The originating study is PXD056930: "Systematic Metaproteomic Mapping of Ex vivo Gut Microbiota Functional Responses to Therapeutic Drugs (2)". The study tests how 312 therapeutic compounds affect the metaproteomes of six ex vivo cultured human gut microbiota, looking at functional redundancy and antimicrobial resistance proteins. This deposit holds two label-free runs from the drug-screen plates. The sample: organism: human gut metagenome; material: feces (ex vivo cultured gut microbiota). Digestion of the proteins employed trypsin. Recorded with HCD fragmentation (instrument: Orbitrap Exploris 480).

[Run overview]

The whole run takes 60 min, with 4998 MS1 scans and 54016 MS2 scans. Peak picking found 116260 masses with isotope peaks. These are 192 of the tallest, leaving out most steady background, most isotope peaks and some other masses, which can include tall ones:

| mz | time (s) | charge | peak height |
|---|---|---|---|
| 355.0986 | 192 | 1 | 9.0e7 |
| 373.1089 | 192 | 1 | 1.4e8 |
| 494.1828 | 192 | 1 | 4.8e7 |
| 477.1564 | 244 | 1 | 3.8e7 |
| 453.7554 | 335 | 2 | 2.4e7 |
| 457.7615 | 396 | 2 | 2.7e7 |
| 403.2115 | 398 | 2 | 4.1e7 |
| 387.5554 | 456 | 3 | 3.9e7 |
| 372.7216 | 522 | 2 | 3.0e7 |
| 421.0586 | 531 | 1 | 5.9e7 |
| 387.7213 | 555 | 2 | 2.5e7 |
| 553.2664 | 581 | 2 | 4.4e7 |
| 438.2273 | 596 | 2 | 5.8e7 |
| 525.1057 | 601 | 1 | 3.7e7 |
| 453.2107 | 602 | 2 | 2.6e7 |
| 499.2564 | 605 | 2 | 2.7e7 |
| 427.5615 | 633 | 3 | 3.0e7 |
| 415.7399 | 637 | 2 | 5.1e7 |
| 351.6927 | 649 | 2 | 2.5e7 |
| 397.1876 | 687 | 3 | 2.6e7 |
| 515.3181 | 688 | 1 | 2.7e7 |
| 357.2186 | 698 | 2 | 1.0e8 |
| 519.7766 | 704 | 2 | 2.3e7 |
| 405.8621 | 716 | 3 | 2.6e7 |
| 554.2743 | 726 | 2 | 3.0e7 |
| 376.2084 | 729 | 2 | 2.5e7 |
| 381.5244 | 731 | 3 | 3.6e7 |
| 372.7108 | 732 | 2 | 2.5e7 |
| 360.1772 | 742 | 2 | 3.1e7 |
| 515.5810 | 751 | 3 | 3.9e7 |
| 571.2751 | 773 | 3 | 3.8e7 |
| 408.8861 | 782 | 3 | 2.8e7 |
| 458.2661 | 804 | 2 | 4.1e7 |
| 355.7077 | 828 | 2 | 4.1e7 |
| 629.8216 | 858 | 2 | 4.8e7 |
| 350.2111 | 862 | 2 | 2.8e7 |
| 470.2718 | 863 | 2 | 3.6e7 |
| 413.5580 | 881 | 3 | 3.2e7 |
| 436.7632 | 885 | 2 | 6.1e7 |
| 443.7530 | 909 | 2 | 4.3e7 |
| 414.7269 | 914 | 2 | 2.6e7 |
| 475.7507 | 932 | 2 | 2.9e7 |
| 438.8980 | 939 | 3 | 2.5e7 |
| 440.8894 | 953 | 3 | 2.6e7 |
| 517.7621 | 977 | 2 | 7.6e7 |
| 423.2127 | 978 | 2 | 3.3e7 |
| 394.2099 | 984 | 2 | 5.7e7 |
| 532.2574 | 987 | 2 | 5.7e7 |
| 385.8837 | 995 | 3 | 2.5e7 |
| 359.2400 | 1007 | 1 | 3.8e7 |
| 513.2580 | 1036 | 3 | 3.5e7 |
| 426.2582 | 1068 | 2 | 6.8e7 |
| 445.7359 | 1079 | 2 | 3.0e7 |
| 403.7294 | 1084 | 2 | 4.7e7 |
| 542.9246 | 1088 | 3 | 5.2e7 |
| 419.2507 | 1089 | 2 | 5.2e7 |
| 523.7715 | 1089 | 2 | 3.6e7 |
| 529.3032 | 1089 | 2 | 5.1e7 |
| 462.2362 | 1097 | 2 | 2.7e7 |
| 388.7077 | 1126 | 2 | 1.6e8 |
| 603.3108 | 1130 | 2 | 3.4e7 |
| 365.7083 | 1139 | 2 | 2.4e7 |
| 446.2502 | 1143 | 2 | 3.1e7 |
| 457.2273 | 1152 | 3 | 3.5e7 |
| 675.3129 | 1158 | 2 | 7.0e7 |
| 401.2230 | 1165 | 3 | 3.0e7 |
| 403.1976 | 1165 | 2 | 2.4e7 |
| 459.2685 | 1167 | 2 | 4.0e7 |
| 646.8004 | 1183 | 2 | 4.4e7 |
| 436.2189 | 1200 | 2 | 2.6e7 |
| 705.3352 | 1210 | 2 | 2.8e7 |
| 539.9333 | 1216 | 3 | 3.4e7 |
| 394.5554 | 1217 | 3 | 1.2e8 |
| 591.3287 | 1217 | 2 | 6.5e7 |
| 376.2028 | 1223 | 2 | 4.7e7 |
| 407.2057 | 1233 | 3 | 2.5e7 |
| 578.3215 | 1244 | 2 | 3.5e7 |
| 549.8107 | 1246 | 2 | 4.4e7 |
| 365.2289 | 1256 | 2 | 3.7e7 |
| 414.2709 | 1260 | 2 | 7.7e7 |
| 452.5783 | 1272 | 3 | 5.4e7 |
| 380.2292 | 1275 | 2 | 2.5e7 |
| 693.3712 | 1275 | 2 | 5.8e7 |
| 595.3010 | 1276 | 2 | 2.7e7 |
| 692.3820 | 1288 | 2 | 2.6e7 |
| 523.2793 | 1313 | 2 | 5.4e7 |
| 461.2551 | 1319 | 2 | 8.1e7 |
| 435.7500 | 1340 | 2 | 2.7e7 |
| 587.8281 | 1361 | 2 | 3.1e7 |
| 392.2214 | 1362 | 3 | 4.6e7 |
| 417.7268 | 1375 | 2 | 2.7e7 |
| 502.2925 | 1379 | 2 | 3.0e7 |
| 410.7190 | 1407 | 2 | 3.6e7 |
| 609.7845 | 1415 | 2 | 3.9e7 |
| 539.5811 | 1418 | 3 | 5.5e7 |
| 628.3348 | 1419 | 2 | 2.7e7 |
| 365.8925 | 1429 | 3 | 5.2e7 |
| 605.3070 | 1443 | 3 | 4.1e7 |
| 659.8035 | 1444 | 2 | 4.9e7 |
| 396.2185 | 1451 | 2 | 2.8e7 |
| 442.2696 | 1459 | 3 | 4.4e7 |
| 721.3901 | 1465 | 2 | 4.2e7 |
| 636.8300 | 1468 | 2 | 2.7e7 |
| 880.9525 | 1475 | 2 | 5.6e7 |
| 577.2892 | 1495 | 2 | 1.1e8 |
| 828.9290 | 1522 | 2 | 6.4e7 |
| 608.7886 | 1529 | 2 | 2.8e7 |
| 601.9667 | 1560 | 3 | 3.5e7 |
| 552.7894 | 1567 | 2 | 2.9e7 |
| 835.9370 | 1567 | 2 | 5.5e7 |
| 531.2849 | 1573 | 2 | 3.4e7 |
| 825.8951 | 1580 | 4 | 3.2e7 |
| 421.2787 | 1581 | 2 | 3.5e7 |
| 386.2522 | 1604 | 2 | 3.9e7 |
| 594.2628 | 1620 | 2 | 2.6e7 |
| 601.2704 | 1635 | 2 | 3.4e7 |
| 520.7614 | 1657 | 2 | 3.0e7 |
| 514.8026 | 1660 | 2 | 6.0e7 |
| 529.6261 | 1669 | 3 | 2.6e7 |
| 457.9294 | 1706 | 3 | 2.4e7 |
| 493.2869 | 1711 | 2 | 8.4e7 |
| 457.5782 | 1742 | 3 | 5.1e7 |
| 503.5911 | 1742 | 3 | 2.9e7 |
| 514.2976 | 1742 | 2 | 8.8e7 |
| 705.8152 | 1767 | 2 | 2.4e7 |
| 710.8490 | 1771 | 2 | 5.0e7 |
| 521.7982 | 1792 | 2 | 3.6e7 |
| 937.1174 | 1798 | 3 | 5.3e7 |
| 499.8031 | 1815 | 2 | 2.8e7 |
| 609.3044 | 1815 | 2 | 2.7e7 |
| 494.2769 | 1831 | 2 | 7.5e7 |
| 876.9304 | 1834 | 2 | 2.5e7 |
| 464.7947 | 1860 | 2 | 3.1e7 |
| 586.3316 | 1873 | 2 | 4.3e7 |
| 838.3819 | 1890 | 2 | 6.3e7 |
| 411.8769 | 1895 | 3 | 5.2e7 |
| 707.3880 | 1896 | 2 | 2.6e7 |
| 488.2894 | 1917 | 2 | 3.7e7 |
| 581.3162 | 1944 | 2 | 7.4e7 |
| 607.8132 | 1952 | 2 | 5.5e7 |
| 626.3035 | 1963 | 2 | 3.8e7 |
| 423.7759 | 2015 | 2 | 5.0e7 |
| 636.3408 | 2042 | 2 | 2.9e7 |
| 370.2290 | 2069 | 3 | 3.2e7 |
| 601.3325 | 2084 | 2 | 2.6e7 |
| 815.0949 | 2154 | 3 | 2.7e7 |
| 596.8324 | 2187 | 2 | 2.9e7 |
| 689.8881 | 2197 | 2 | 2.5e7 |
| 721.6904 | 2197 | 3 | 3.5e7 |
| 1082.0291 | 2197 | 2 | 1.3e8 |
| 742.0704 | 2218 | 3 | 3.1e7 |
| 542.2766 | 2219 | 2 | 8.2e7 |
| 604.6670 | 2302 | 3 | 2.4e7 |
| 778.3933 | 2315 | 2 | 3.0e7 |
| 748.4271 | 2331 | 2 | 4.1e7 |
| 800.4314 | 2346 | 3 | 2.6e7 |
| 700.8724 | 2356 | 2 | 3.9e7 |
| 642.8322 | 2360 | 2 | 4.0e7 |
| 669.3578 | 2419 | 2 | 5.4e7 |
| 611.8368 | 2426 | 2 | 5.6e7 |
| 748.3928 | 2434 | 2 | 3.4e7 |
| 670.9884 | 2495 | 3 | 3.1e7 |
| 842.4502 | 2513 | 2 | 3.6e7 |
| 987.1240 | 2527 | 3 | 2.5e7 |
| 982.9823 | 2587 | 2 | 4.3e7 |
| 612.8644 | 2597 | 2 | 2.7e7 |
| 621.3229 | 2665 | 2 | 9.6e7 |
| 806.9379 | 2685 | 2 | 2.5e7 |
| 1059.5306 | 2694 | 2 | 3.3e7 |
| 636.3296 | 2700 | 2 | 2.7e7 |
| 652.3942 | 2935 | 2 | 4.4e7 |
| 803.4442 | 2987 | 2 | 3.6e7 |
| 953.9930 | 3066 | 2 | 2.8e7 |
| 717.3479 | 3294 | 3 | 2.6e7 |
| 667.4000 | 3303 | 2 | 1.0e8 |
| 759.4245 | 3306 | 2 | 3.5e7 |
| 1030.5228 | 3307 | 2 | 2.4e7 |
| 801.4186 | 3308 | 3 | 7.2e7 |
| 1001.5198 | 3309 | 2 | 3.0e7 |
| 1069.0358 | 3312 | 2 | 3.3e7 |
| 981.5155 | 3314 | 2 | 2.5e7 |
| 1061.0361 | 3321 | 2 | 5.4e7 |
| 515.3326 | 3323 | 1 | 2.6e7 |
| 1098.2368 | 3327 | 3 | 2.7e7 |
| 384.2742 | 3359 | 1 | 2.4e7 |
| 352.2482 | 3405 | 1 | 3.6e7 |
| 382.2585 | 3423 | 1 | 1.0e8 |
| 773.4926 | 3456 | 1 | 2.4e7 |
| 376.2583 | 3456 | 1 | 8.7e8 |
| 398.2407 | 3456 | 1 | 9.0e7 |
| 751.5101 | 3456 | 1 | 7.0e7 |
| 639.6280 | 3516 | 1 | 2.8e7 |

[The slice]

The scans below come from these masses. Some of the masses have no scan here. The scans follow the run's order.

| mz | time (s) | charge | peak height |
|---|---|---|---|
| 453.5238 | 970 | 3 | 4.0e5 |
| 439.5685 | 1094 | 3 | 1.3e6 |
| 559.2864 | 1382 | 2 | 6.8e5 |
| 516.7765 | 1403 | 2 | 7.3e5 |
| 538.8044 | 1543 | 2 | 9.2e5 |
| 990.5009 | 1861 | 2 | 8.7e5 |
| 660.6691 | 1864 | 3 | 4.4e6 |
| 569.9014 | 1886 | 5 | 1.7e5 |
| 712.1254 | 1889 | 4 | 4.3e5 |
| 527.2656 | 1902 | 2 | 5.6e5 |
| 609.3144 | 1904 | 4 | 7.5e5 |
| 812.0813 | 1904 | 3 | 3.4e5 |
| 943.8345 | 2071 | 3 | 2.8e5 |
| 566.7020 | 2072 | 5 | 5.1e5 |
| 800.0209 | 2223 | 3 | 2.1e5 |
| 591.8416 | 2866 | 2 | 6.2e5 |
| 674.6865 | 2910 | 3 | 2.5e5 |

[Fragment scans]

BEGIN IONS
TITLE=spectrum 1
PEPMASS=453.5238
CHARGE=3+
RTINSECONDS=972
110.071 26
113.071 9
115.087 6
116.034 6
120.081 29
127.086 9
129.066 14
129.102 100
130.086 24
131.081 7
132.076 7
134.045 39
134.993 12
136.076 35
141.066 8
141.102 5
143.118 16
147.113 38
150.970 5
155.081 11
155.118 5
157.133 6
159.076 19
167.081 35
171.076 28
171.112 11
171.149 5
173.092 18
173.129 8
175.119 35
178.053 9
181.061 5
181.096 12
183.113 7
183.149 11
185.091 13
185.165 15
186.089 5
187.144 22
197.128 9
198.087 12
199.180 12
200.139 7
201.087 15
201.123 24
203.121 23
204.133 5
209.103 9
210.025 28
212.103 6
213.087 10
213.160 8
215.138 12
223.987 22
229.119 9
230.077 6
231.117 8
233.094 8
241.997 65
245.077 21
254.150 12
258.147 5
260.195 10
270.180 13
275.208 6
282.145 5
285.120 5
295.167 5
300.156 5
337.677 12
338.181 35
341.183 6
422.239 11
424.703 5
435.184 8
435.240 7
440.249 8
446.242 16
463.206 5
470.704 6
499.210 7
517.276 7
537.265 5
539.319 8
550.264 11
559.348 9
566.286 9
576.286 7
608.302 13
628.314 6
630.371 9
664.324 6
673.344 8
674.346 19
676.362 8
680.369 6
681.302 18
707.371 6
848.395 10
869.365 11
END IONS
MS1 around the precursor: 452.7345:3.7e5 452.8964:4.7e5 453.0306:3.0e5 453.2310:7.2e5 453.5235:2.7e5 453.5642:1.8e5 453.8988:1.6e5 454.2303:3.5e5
Match: EMTGAGMMDC(+57.02)KK [strong]
Annotated peaks:
y1	147.113
y2	275.208
y3	435.240
y4	550.264
y5	681.302
y7	869.365
y7^2	435.184
y8^2	470.704
y9^2	499.210
y1-H2O	129.102
y1-NH3	130.086
a2	233.094

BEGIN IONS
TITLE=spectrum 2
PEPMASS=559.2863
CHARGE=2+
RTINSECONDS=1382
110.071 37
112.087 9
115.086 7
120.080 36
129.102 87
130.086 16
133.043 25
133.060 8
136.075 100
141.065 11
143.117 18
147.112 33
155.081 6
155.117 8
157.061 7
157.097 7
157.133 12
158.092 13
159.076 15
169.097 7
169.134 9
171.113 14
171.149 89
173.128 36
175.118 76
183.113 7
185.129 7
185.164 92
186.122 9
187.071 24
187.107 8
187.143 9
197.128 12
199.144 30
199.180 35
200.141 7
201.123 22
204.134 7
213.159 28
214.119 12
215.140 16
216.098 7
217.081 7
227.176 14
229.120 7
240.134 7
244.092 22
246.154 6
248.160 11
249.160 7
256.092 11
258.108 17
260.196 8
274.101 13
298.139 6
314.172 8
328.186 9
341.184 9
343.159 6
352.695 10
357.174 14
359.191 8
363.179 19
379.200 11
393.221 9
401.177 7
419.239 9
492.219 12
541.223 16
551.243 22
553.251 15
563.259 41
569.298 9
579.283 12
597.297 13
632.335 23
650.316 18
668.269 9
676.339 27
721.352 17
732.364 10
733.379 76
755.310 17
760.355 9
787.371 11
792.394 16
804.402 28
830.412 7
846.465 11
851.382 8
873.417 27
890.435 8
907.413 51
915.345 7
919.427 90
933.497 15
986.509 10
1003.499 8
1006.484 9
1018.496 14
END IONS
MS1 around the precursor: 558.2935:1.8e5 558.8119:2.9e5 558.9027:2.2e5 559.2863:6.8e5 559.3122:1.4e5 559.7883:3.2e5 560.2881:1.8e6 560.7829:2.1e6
Match: VVDQLAEGMR [very strong]
Annotated peaks:
y1	175.118
y3	363.179
y4	492.219
y5	563.259
y6	676.339
y7	804.402
y8	919.427
y9	1018.496
b2	199.144
b3	314.172
y1-NH3	158.092
y7-NH3	787.371
a2	171.149
int(AEG)	258.108
int(VDQ)	343.159
int(DQL)	357.174
imm R-NH3	112.087
Further peaks fit a co-eluting peptide: EDRPVYC(+57.02)SDC(+57.02)FAR/3 at m/z 558.90, with y2 246.154, y3 393.221, b3 401.177, y4 553.251, b5 597.297, y6 755.310, b6 760.355, y7 915.345

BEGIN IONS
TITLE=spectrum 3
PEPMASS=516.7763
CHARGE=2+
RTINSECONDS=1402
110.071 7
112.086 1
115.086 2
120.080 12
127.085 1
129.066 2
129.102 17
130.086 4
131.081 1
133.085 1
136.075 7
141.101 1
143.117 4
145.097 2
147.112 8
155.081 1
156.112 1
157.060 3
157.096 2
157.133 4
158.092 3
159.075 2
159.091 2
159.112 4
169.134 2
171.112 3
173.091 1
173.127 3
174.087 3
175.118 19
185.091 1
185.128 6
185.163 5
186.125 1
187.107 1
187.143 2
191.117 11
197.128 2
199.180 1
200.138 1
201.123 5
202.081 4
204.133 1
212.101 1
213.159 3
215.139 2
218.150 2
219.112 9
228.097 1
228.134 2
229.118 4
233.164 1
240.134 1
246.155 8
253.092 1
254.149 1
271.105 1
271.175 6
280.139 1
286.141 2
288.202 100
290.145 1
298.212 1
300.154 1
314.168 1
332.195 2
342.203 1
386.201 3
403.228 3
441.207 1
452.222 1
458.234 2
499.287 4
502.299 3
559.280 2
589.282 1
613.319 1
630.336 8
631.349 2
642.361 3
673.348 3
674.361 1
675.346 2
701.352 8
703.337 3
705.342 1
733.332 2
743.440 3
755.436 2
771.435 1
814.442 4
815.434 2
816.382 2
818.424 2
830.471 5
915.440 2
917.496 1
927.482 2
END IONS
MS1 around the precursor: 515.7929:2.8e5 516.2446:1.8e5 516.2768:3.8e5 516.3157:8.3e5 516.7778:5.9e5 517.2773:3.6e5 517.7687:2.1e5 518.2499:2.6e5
Match: NSSLQVLDR as its M+1 isotope [strong]
Annotated peaks:
y1	175.118
y2	290.145
y3	403.228
y4	502.299
y6	743.440
y7	830.471
y8	917.496
b2	202.081
y1-NH3	158.092
y3-NH3	386.201
b3-H2O	271.105
a2	174.087
imm R-NH3	112.086
Further peaks fit a co-eluting peptide: AFLAATPDAR/2 at m/z 516.78, with b2 219.112, y2 246.155, b3 332.195, y4 458.234, y5 559.280, y7 701.352, y8 814.442

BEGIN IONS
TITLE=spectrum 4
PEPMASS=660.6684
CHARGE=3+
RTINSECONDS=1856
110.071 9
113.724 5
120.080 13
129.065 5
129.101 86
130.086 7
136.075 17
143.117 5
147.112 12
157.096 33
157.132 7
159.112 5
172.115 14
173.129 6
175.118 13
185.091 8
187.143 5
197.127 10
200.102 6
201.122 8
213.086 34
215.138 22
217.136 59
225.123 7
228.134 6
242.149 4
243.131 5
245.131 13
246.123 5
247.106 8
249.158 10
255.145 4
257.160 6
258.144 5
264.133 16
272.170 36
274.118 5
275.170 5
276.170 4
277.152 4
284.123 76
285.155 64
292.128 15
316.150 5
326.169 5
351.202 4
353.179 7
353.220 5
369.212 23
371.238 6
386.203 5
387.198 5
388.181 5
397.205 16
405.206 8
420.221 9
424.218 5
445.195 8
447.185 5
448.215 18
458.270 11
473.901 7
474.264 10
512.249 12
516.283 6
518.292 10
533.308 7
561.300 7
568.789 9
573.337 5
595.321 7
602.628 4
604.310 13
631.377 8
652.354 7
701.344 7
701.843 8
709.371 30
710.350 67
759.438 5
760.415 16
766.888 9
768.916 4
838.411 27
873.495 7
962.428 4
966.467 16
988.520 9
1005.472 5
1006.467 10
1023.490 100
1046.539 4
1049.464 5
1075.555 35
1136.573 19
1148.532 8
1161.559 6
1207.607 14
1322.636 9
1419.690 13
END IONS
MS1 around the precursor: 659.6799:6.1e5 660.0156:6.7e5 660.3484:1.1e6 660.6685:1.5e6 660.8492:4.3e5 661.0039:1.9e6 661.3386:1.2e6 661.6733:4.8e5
Match: GVQYLPDAIGQEGGHSVPR [very strong]
Annotated peaks:
y1	175.118
y2	272.170
y3	371.238
y4	458.270
y5	595.321
y6	652.354
y7	709.371
y8	838.411
y9	966.467
y10	1023.490
y10^2	512.249
y11	1136.573
y11^2	568.789
y12	1207.607
y12^2	604.310
y13	1322.636
y14	1419.690
y14^2	710.350
y15^2	766.888
b2	157.096
b3	285.155
b4	448.215
b5	561.300
y2-NH3	255.145
y10-H2O	1005.472
y10-NH3	1006.467
y14-H2O^2	701.344
y14-NH3^2	701.843
a2	129.101
a3	257.160
a4	420.221
a5	533.308
int(PD-CO)	185.091
int(VP)	197.127
int(PD)	213.086
int(VQ)	228.134
int(AIG)	242.149
int(YL-CO)	249.158
int(QY-CO)	264.133
int(YL)	277.152
int(PDA)	284.123
int(QY)	292.128
int(LPD)	326.169
int(LPDA)	397.205
imm H	110.071
imm Y	136.075

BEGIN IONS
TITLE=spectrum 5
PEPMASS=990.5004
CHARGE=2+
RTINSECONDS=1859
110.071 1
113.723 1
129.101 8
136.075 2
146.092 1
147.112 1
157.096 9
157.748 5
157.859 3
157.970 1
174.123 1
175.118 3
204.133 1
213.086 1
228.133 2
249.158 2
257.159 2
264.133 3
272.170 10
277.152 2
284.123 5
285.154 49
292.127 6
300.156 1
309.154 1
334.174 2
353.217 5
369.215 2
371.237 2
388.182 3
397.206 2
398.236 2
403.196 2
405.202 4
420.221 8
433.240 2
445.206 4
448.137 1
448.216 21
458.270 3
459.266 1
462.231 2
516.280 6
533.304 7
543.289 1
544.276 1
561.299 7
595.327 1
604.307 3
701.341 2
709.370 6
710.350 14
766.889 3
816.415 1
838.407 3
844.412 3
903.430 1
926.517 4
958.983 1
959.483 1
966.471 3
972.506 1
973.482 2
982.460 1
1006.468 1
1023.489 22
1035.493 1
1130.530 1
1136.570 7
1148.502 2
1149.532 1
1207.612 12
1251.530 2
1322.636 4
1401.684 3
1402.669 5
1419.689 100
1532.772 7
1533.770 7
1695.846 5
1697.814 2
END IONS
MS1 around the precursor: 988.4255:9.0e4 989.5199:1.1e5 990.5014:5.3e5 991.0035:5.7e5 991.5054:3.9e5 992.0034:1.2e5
The same neutral mass as scan 4, at another charge and at about the same time. Shared peaks include scan 4's y10, y11, y12, y12^2, y13, y14, y14^2 and y15^2.
Match: GVQYLPDAIGQEGGHSVPR [very strong]
Annotated peaks:
y1	175.118
y2	272.170
y3	371.237
y4	458.270
y5	595.327
y7	709.370
y8	838.407
y9	966.471
y10	1023.489
y11	1136.570
y12	1207.612
y12^2	604.307
y13	1322.636
y14	1419.689
y14^2	710.350
y15	1532.772
y15^2	766.889
y16	1695.846
b2	157.096
b3	285.154
b4	448.216
b5	561.299
b8	844.412
b18^2	903.430
y10-NH3	1006.468
y14-H2O	1401.684
y14-NH3	1402.669
y14-H2O^2	701.341
b5-H2O	543.289
b5-NH3	544.276
a2	129.101
a3	257.159
a4	420.221
a5	533.304
a8	816.415
int(PD)	213.086
int(VQ)	228.133
int(YL-CO)	249.158
int(QY-CO)	264.133
int(YL)	277.152
int(PDA)	284.123
int(QY)	292.127
int(DAI)	300.156
int(LPDA)	397.206
imm H	110.071
imm Y	136.075
y15 iso1	1533.770

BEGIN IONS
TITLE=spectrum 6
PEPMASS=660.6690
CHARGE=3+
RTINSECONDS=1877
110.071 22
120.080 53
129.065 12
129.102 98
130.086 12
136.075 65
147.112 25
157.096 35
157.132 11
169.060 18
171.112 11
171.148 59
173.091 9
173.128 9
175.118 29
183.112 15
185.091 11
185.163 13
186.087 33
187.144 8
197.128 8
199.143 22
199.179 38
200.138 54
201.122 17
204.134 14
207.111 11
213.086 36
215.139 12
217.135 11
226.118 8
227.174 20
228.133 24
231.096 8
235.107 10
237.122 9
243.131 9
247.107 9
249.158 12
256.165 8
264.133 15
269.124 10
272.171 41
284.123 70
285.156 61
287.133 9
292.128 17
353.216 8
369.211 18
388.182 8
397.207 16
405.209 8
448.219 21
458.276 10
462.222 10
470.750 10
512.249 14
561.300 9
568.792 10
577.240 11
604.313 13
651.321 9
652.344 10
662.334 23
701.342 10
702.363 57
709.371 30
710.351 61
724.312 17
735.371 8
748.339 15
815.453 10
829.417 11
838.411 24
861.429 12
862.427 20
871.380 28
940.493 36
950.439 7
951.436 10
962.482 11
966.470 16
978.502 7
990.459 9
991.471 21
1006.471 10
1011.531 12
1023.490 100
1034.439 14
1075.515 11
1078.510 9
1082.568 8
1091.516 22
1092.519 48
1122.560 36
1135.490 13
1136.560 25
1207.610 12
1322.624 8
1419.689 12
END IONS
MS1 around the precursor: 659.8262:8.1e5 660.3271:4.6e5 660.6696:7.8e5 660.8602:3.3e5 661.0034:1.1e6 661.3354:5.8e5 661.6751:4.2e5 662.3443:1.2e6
The same neutral mass as scan 5, at another charge and at about the same time. The peaks in common include scan 5's y8, y9, y10, y12, y12^2, y13, y14 and y14^2.
Match: GVQYLPDAIGQEGGHSVPR [very strong]
Annotated peaks:
y1	175.118
y2	272.171
y6	652.344
y7	709.371
y8	838.411
y9	966.470
y10	1023.490
y10^2	512.249
y11^2	568.792
y12	1207.610
y12^2	604.313
y13	1322.624
y14	1419.689
y14^2	710.351
b2	157.096
b3	285.156
b4	448.219
b5	561.300
y10-NH3	1006.471
y14-H2O^2	701.342
a2	129.102
int(PDA)	284.123
int(LPDA)	397.207
int(QYL)	405.209
imm H	110.071
imm Y	136.075

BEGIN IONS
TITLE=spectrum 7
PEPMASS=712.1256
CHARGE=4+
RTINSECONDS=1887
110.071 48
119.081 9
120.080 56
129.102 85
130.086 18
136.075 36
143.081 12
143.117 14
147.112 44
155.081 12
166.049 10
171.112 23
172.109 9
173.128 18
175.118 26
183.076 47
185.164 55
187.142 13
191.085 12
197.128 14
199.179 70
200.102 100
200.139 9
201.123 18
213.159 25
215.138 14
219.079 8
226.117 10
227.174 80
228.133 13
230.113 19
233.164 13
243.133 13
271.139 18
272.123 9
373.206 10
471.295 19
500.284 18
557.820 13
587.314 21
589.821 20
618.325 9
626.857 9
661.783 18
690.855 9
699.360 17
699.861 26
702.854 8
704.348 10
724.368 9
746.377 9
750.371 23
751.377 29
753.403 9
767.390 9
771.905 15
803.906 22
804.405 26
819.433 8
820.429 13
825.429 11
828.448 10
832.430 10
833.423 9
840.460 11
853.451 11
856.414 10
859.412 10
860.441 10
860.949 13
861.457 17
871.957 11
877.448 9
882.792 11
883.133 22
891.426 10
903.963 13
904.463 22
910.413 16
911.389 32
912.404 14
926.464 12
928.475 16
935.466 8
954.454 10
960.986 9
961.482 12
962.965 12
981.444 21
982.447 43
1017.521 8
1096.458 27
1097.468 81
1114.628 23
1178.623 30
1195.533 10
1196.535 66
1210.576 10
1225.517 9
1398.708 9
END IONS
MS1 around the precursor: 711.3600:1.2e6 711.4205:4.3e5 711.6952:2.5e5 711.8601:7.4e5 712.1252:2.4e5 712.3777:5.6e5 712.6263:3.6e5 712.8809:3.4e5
Match: AQAQGDKLNLSLGFSHPVVHQM(+15.99)PAGVK [strong]
Annotated peaks:
y1	147.112
y5	471.295
y6	618.325
y7	746.377
y11	1178.623
y11^2	589.821
y15^2	803.906
y16^2	860.441
y17^2	903.963
y19^2	1017.521
y25^3	882.792
b2	200.102
b3	271.139
b9	926.464
y1-H2O	129.102
y1-NH3	130.086
y11-CH4SO	1114.628
y11-CH4SO^2	557.820
y15-CH4SO^2	771.905
y16-CH4SO^2	828.448
b2-NH3	183.076
b16-H2O^2	825.429
a2	172.109
int(PAG)	226.117
int(AGV)	228.133
imm H	110.071
imm F	120.080
y15^2 iso1	804.405
y16^2 iso1	860.949
y16^2 iso2	861.457
y25^3 iso1	883.133
y17^2 iso1	904.463
Further peaks fit a co-eluting peptide: LLVDAC(+57.02)YSPVER/2 at m/z 711.36, with y1 175.118, b2 227.174, y4 500.284, y5 587.314, y6 750.371, y8 981.444, y9 1096.458, y10 1195.533

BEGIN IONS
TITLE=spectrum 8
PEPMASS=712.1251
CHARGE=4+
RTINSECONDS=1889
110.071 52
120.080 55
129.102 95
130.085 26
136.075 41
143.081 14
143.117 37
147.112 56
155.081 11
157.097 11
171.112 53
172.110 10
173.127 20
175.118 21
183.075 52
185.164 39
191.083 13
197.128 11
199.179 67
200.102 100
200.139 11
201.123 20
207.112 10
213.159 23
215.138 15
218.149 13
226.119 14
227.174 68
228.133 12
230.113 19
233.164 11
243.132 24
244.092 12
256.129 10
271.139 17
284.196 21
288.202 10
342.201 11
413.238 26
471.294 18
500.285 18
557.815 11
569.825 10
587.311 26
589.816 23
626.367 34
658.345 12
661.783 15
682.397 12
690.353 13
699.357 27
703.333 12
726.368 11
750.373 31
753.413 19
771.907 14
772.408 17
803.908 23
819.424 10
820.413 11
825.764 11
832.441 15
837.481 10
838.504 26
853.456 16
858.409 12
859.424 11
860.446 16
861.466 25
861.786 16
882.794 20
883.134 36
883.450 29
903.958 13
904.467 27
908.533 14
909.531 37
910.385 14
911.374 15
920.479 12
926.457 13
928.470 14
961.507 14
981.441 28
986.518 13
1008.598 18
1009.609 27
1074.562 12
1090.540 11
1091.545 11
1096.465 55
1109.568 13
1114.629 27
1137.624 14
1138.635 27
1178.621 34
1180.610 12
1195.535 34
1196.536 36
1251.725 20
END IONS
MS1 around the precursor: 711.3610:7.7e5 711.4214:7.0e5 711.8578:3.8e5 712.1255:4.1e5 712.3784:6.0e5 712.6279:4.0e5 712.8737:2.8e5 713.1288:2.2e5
The same precursor as scan 7 and at about the same time. Shared peaks include that scan's y1, y5, y11, y11^2, y15^2, y16^2, y17^2 and y25^3.
Match: AQAQGDKLNLSLGFSHPVVHQM(+15.99)PAGVK [strong]
Annotated peaks:
y1	147.112
y5	471.294
y8	883.450
y11	1178.621
y11^2	589.816
y12^2	658.345
y15^2	803.908
y16^2	860.446
y17^2	903.958
y25^3	882.794
b2	200.102
b3	271.139
b9	926.457
y1-H2O	129.102
y1-NH3	130.085
y11-CH4SO	1114.629
y11-CH4SO^2	557.815
y15-CH4SO^2	771.907
b2-NH3	183.075
b11-NH3	1109.568
a2	172.110
int(PAG)	226.119
int(AGV)	228.133
imm H	110.071
imm F	120.080
y15-CH4SO^2 iso1	772.408
y25^3 iso1	883.134
y17^2 iso1	904.467
Further peaks fit a co-eluting peptide: LLVDAC(+57.02)YSPVER/2 at m/z 711.36, with y1 175.118, b2 227.174, y5 587.311, y6 750.373, y8 981.441, y9 1096.465, y10 1195.535

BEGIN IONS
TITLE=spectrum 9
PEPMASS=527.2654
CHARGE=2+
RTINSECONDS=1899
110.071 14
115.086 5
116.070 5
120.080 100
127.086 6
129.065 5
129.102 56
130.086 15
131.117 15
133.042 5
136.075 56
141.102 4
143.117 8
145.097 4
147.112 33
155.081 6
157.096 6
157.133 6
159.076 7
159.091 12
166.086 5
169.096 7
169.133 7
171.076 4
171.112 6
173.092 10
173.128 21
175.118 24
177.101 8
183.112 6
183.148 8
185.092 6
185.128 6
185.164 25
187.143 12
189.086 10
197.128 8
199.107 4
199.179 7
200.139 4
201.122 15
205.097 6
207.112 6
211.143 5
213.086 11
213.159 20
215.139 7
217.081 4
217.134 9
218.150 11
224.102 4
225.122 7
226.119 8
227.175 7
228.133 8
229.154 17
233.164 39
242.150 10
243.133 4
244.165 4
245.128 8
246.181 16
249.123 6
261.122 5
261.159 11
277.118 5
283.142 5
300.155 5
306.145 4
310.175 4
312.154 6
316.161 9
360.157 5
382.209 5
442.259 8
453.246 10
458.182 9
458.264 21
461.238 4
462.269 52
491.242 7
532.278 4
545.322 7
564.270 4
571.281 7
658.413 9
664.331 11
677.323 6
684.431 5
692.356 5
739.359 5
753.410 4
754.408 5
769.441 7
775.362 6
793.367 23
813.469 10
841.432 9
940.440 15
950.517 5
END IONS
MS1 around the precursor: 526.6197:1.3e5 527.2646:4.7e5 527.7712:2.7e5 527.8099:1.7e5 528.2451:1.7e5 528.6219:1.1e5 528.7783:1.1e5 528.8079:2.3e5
Match: unidentified

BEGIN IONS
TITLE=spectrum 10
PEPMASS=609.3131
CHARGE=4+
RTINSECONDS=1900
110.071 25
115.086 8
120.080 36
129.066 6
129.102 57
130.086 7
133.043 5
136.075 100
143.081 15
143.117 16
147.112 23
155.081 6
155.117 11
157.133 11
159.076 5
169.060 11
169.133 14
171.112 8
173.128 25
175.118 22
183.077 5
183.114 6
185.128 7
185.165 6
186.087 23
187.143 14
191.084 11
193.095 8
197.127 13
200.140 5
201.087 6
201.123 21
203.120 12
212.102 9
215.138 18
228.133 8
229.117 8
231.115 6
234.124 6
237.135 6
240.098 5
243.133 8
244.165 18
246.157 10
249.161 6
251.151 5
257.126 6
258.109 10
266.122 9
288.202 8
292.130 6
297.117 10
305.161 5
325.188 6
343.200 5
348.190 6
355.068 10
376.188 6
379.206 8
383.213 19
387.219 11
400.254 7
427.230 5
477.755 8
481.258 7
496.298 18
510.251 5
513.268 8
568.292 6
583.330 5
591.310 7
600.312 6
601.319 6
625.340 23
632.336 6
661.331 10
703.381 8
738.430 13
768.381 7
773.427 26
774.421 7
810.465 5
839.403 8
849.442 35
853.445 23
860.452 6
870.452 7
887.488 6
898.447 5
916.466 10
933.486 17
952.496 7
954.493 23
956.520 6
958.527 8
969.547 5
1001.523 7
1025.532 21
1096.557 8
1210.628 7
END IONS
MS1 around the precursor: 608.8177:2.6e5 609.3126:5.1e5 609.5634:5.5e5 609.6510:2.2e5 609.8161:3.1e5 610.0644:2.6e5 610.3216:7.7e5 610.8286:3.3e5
Match: VMIHQPLGGYQGQATDIEIHAR [very strong]
Annotated peaks:
y1	175.118
y2	246.157
y3	383.213
y4	496.298
y5	625.340
y6	738.430
y7	853.445
y7^2	427.230
y8	954.493
y8^2	477.755
y9	1025.532
y9^2	513.268
y11	1210.628
b2	231.115
b4	481.258
b5^2	305.161
b9	933.486
b10	1096.557
y10-H2O^2	568.292
y12-NH3^2	661.331
b5-H2O	591.310
b9-NH3	916.466
a2	203.120
int(LGG)	228.133
int(GQA)	257.126
int(PLGG)	325.188
int(IHQ)	379.206
int(MIHQ)	510.251
imm H	110.071
imm Y	136.075

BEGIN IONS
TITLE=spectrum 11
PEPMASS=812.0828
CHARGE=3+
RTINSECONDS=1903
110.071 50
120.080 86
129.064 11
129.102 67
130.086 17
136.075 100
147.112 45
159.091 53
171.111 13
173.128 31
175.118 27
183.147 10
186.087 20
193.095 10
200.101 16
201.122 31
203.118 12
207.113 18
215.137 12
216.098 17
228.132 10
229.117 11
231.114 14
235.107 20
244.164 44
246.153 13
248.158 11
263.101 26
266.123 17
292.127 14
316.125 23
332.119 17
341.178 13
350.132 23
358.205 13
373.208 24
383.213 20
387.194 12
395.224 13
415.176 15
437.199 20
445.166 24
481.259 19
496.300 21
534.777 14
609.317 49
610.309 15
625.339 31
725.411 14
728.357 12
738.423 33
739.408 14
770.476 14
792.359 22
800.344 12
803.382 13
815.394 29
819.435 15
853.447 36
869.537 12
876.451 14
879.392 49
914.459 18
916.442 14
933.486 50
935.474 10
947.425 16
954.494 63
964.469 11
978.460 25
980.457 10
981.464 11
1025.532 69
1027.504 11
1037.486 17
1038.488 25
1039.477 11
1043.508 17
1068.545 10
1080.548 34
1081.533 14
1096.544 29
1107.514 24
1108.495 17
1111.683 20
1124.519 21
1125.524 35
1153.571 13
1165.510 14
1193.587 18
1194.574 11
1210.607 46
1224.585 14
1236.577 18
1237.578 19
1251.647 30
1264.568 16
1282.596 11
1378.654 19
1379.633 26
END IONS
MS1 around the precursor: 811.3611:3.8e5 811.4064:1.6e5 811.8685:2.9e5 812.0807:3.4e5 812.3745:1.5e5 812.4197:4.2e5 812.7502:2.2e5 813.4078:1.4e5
The same neutral mass as scan 10, in a different charge state and at about the same time. Recurring here: scan 10's y3, y4, y5, y6, y7, y8, y9 and y11.
Match: VMIHQPLGGYQGQATDIEIHAR [very strong]
Annotated peaks:
y1	175.118
y2	246.153
y3	383.213
y4	496.300
y5	625.339
y6	738.423
y7	853.447
y8	954.494
y9	1025.532
y10	1153.571
y11	1210.607
b2	231.114
b4	481.259
b5	609.317
b7	819.435
b9	933.486
b10	1096.544
y11-NH3	1193.587
y19-NH3^2	1037.486
a2	203.118
int(LGG)	228.132
imm H	110.071
imm Y	136.075

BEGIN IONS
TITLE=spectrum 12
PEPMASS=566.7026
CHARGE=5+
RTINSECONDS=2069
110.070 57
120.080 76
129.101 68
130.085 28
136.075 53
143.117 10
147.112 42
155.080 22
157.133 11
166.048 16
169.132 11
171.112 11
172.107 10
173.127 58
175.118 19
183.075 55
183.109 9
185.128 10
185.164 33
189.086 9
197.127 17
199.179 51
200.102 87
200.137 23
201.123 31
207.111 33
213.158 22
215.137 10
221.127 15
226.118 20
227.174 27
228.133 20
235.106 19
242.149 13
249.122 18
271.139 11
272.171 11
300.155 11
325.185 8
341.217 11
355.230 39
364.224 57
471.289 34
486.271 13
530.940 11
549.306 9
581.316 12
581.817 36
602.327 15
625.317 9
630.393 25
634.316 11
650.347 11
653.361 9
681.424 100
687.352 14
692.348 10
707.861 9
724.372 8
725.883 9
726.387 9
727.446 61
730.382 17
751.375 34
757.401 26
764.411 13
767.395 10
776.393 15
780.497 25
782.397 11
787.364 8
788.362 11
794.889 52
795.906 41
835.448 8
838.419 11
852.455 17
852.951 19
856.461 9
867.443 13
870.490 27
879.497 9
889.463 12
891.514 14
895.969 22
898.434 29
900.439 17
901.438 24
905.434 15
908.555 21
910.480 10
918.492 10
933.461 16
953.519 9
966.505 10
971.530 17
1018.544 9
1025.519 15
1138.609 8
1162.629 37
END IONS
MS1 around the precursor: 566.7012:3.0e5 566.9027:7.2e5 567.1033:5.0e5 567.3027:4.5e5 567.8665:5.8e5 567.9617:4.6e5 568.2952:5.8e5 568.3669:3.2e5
Relative to scan 8, the neutral mass is about 15.99 Da lighter. Recurring here: scan 8's b2, b3, y1 and y5. Shifted by that mass, divided by the ion's charge: that scan's y8 to 867.443, y11 to 1162.629, y11^2 to 581.817, y12^2 to 650.347, y15^2 to 795.906.
Match: AQAQGDKLNLSLGFSHPVVHQMPAGVK [very strong]
Annotated peaks:
y1	147.112
y5	471.289
y6	602.327
y7	730.382
y8	867.443
y9	966.505
y11	1162.629
y11^2	581.817
y12^2	650.347
y14^2	767.395
y15^2	795.906
y15^3	530.940
y16^2	852.455
y17^2	895.969
b2	200.102
b3	271.139
y1-H2O	129.101
y1-NH3	130.085
b2-NH3	183.075
a2	172.107
int(PAG)	226.118
int(AGV)	228.133
int(PAGV)	325.185
int(LNL)	341.217
int(PVVHQM)	692.348
imm H	110.070
imm F	120.080
y16^2 iso1	852.951

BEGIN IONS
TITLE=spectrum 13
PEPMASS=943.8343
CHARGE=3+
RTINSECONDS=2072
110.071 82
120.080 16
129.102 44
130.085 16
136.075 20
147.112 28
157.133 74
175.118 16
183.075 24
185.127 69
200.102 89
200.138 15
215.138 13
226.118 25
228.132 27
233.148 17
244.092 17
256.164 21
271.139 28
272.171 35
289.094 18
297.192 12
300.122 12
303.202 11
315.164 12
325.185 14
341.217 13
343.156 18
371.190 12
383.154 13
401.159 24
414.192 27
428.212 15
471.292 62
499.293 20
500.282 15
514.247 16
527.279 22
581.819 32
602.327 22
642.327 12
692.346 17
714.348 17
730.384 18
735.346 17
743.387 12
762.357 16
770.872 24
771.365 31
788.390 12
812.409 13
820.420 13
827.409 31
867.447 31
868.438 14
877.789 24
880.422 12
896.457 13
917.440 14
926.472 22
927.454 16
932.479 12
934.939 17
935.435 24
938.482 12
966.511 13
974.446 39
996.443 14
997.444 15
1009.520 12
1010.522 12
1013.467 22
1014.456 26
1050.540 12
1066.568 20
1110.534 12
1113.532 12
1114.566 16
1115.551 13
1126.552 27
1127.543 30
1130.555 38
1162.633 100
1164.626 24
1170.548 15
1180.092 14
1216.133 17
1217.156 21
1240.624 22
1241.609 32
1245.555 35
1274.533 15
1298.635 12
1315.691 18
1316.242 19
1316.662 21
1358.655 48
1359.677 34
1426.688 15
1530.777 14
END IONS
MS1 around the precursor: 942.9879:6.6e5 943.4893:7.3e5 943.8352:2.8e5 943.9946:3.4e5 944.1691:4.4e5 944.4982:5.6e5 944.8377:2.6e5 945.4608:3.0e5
Same neutral mass as scan 12, at another charge and at about the same time. Shared peaks include scan 12's y1, y5, y6, y7, y8, y9, y11 and y11^2.
Match: AQAQGDKLNLSLGFSHPVVHQMPAGVK [very strong]
Annotated peaks:
y1	147.112
y3	303.202
y5	471.292
y6	602.327
y7	730.384
y8	867.447
y9	966.511
y11	1162.633
y11^2	581.819
y19^2	1009.520
y23^2	1216.133
y25^2	1315.691
b2	200.102
b3	271.139
b8	812.409
b9	926.472
b15	1530.777
b18^2	932.479
b20^2	1050.540
b21^2	1114.566
b22^2	1180.092
y1-H2O	129.102
y1-NH3	130.085
b2-NH3	183.075
int(PAG)	226.118
int(AGV)	228.132
int(NLS)	315.164
int(PAGV)	325.185
int(LNL)	341.217
int(PVVHQM)	692.346
imm H	110.071
imm F	120.080

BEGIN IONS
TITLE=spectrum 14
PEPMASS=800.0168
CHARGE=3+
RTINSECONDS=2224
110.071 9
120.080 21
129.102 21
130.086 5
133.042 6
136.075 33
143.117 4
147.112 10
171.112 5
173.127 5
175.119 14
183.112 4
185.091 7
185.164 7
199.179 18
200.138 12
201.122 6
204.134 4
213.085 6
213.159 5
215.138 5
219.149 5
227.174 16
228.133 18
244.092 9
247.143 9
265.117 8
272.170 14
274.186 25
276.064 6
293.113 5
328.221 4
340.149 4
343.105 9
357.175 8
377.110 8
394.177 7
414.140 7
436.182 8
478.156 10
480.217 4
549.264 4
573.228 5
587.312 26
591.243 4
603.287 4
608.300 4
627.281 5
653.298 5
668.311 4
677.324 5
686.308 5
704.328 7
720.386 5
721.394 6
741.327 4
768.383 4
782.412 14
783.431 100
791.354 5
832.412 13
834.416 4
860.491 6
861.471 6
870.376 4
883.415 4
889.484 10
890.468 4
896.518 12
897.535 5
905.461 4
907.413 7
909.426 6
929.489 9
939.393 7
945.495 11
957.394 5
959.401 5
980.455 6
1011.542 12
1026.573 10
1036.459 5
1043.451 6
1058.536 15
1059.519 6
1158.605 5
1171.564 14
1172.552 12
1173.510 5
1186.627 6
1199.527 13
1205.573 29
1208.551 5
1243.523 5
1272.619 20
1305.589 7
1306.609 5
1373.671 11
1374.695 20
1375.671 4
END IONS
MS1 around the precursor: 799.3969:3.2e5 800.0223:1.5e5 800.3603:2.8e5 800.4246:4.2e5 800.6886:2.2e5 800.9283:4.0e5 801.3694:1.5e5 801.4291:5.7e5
Match: HVDQFNESLEYETEQLC(+57.02)EK [very strong]
Annotated peaks:
y1	147.112
y3	436.182
y4	549.264
y5	677.324
y7	907.413
y8	1036.459
b4	480.217
b5	627.281
b6	741.327
b7	870.376
b8	957.394
b10	1199.527
y1-H2O	129.102
y1-NH3	130.086
b8-H2O	939.393
imm H	110.071
imm F	120.080
imm C(cam)	133.042
imm Y	136.075

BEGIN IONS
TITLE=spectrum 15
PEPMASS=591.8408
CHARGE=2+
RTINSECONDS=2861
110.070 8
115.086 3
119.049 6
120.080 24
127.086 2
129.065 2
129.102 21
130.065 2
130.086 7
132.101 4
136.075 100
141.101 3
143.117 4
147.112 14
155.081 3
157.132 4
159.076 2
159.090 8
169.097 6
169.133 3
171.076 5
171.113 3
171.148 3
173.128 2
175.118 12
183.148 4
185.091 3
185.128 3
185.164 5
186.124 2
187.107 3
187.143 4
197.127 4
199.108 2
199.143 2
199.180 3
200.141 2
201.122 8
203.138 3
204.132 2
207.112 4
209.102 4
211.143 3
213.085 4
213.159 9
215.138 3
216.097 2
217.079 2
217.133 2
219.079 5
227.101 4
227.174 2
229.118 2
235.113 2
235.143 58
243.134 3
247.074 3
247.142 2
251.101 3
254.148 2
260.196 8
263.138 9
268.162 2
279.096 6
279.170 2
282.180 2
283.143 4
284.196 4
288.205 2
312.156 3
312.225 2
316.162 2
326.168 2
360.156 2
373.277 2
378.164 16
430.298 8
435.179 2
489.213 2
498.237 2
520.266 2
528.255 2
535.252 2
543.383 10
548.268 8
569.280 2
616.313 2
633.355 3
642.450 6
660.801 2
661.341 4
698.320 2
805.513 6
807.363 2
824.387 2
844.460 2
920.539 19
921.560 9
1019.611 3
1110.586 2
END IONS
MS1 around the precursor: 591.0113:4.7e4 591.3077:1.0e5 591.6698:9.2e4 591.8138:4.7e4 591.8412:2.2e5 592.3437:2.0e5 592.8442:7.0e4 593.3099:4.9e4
Match: YVDYVLGILK [weak]; YVDYVLGIIK [weak]
Annotated peaks, taking the likeliest candidate:
y1	147.112
y2	260.196
y3	373.277
y4	430.298
y5	543.383
y6	642.450
y7	805.513
y8	920.539
y9	1019.611
b2	263.138
b3	378.164
y1-H2O	129.102
y1-NH3	130.086
b3-H2O	360.156
a2	235.143
int(LG-CO)	143.117
int(LG)	171.113
int(VL-CO)	185.164
int(IL-CO)	199.180
int(VL)	213.159
int(IL)	227.174
int(DY-CO)	251.101
int(DY)	279.096
int(LGI)	284.196
imm Y	136.075

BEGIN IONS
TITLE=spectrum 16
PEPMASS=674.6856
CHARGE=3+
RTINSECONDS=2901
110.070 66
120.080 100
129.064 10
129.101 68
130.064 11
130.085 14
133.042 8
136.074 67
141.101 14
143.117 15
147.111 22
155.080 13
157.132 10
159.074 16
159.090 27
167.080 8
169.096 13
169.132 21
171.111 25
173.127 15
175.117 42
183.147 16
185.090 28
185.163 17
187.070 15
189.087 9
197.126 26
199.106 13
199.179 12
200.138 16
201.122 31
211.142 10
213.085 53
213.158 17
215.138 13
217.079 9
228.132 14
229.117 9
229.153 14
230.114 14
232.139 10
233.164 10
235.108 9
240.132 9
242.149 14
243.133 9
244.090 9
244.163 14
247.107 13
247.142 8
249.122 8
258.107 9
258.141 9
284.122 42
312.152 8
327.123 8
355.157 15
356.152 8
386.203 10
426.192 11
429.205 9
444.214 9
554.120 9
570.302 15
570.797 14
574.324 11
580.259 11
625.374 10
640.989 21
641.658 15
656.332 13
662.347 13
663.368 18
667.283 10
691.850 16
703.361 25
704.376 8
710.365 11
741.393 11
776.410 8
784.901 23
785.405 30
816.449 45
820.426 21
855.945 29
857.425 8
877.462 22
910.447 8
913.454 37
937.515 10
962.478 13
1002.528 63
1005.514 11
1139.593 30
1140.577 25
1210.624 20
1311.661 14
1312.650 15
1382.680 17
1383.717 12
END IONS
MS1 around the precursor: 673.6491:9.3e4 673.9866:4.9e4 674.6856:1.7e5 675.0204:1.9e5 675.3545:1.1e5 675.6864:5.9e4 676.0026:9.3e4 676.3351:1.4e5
Match: VPDAASVATAHWLETQLGR [very strong]
Annotated peaks:
y1	175.117
y2	232.139
y5	574.324
y6	703.361
y7	816.449
y8	1002.528
y9	1139.593
y9^2	570.302
y10	1210.624
y11	1311.661
y11^2	656.332
y12	1382.680
y12^2	691.850
y13^2	741.393
y14^2	784.901
y15^2	820.426
y16^2	855.945
y17^2	913.454
y18^3	641.658
b2	197.126
b3	312.152
y14-NH3^2	776.410
a2	169.132
int(AAS)	230.114
int(ASV-H2O)	240.132
int(DAA)	258.107
int(ASV)	258.141
int(PDA)	284.122
int(PDAA)	355.157
imm H	110.070
imm W	159.090
y14^2 iso1	785.405

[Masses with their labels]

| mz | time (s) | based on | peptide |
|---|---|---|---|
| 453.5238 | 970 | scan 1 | EMTGAGMMDC(+57.02)KK |
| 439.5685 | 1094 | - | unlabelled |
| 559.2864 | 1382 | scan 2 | VVDQLAEGMR |
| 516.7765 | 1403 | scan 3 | NSSLQVLDR as its M+1 isotope |
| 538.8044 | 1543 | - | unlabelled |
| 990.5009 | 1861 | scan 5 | GVQYLPDAIGQEGGHSVPR |
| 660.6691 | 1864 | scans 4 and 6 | GVQYLPDAIGQEGGHSVPR |
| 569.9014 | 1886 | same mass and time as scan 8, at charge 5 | AQAQGDKLNLSLGFSHPVVHQM(+15.99)PAGVK |
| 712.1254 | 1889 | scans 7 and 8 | AQAQGDKLNLSLGFSHPVVHQM(+15.99)PAGVK |
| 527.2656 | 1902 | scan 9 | unlabelled |
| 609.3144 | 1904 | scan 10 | VMIHQPLGGYQGQATDIEIHAR |
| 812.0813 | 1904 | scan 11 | VMIHQPLGGYQGQATDIEIHAR |
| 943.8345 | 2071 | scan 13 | AQAQGDKLNLSLGFSHPVVHQMPAGVK |
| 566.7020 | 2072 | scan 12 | AQAQGDKLNLSLGFSHPVVHQMPAGVK |
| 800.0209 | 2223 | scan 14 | HVDQFNESLEYETEQLC(+57.02)EK |
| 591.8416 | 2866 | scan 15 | YVDYVLGILK (I or L uncertain) |
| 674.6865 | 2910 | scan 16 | VPDAASVATAHWLETQLGR |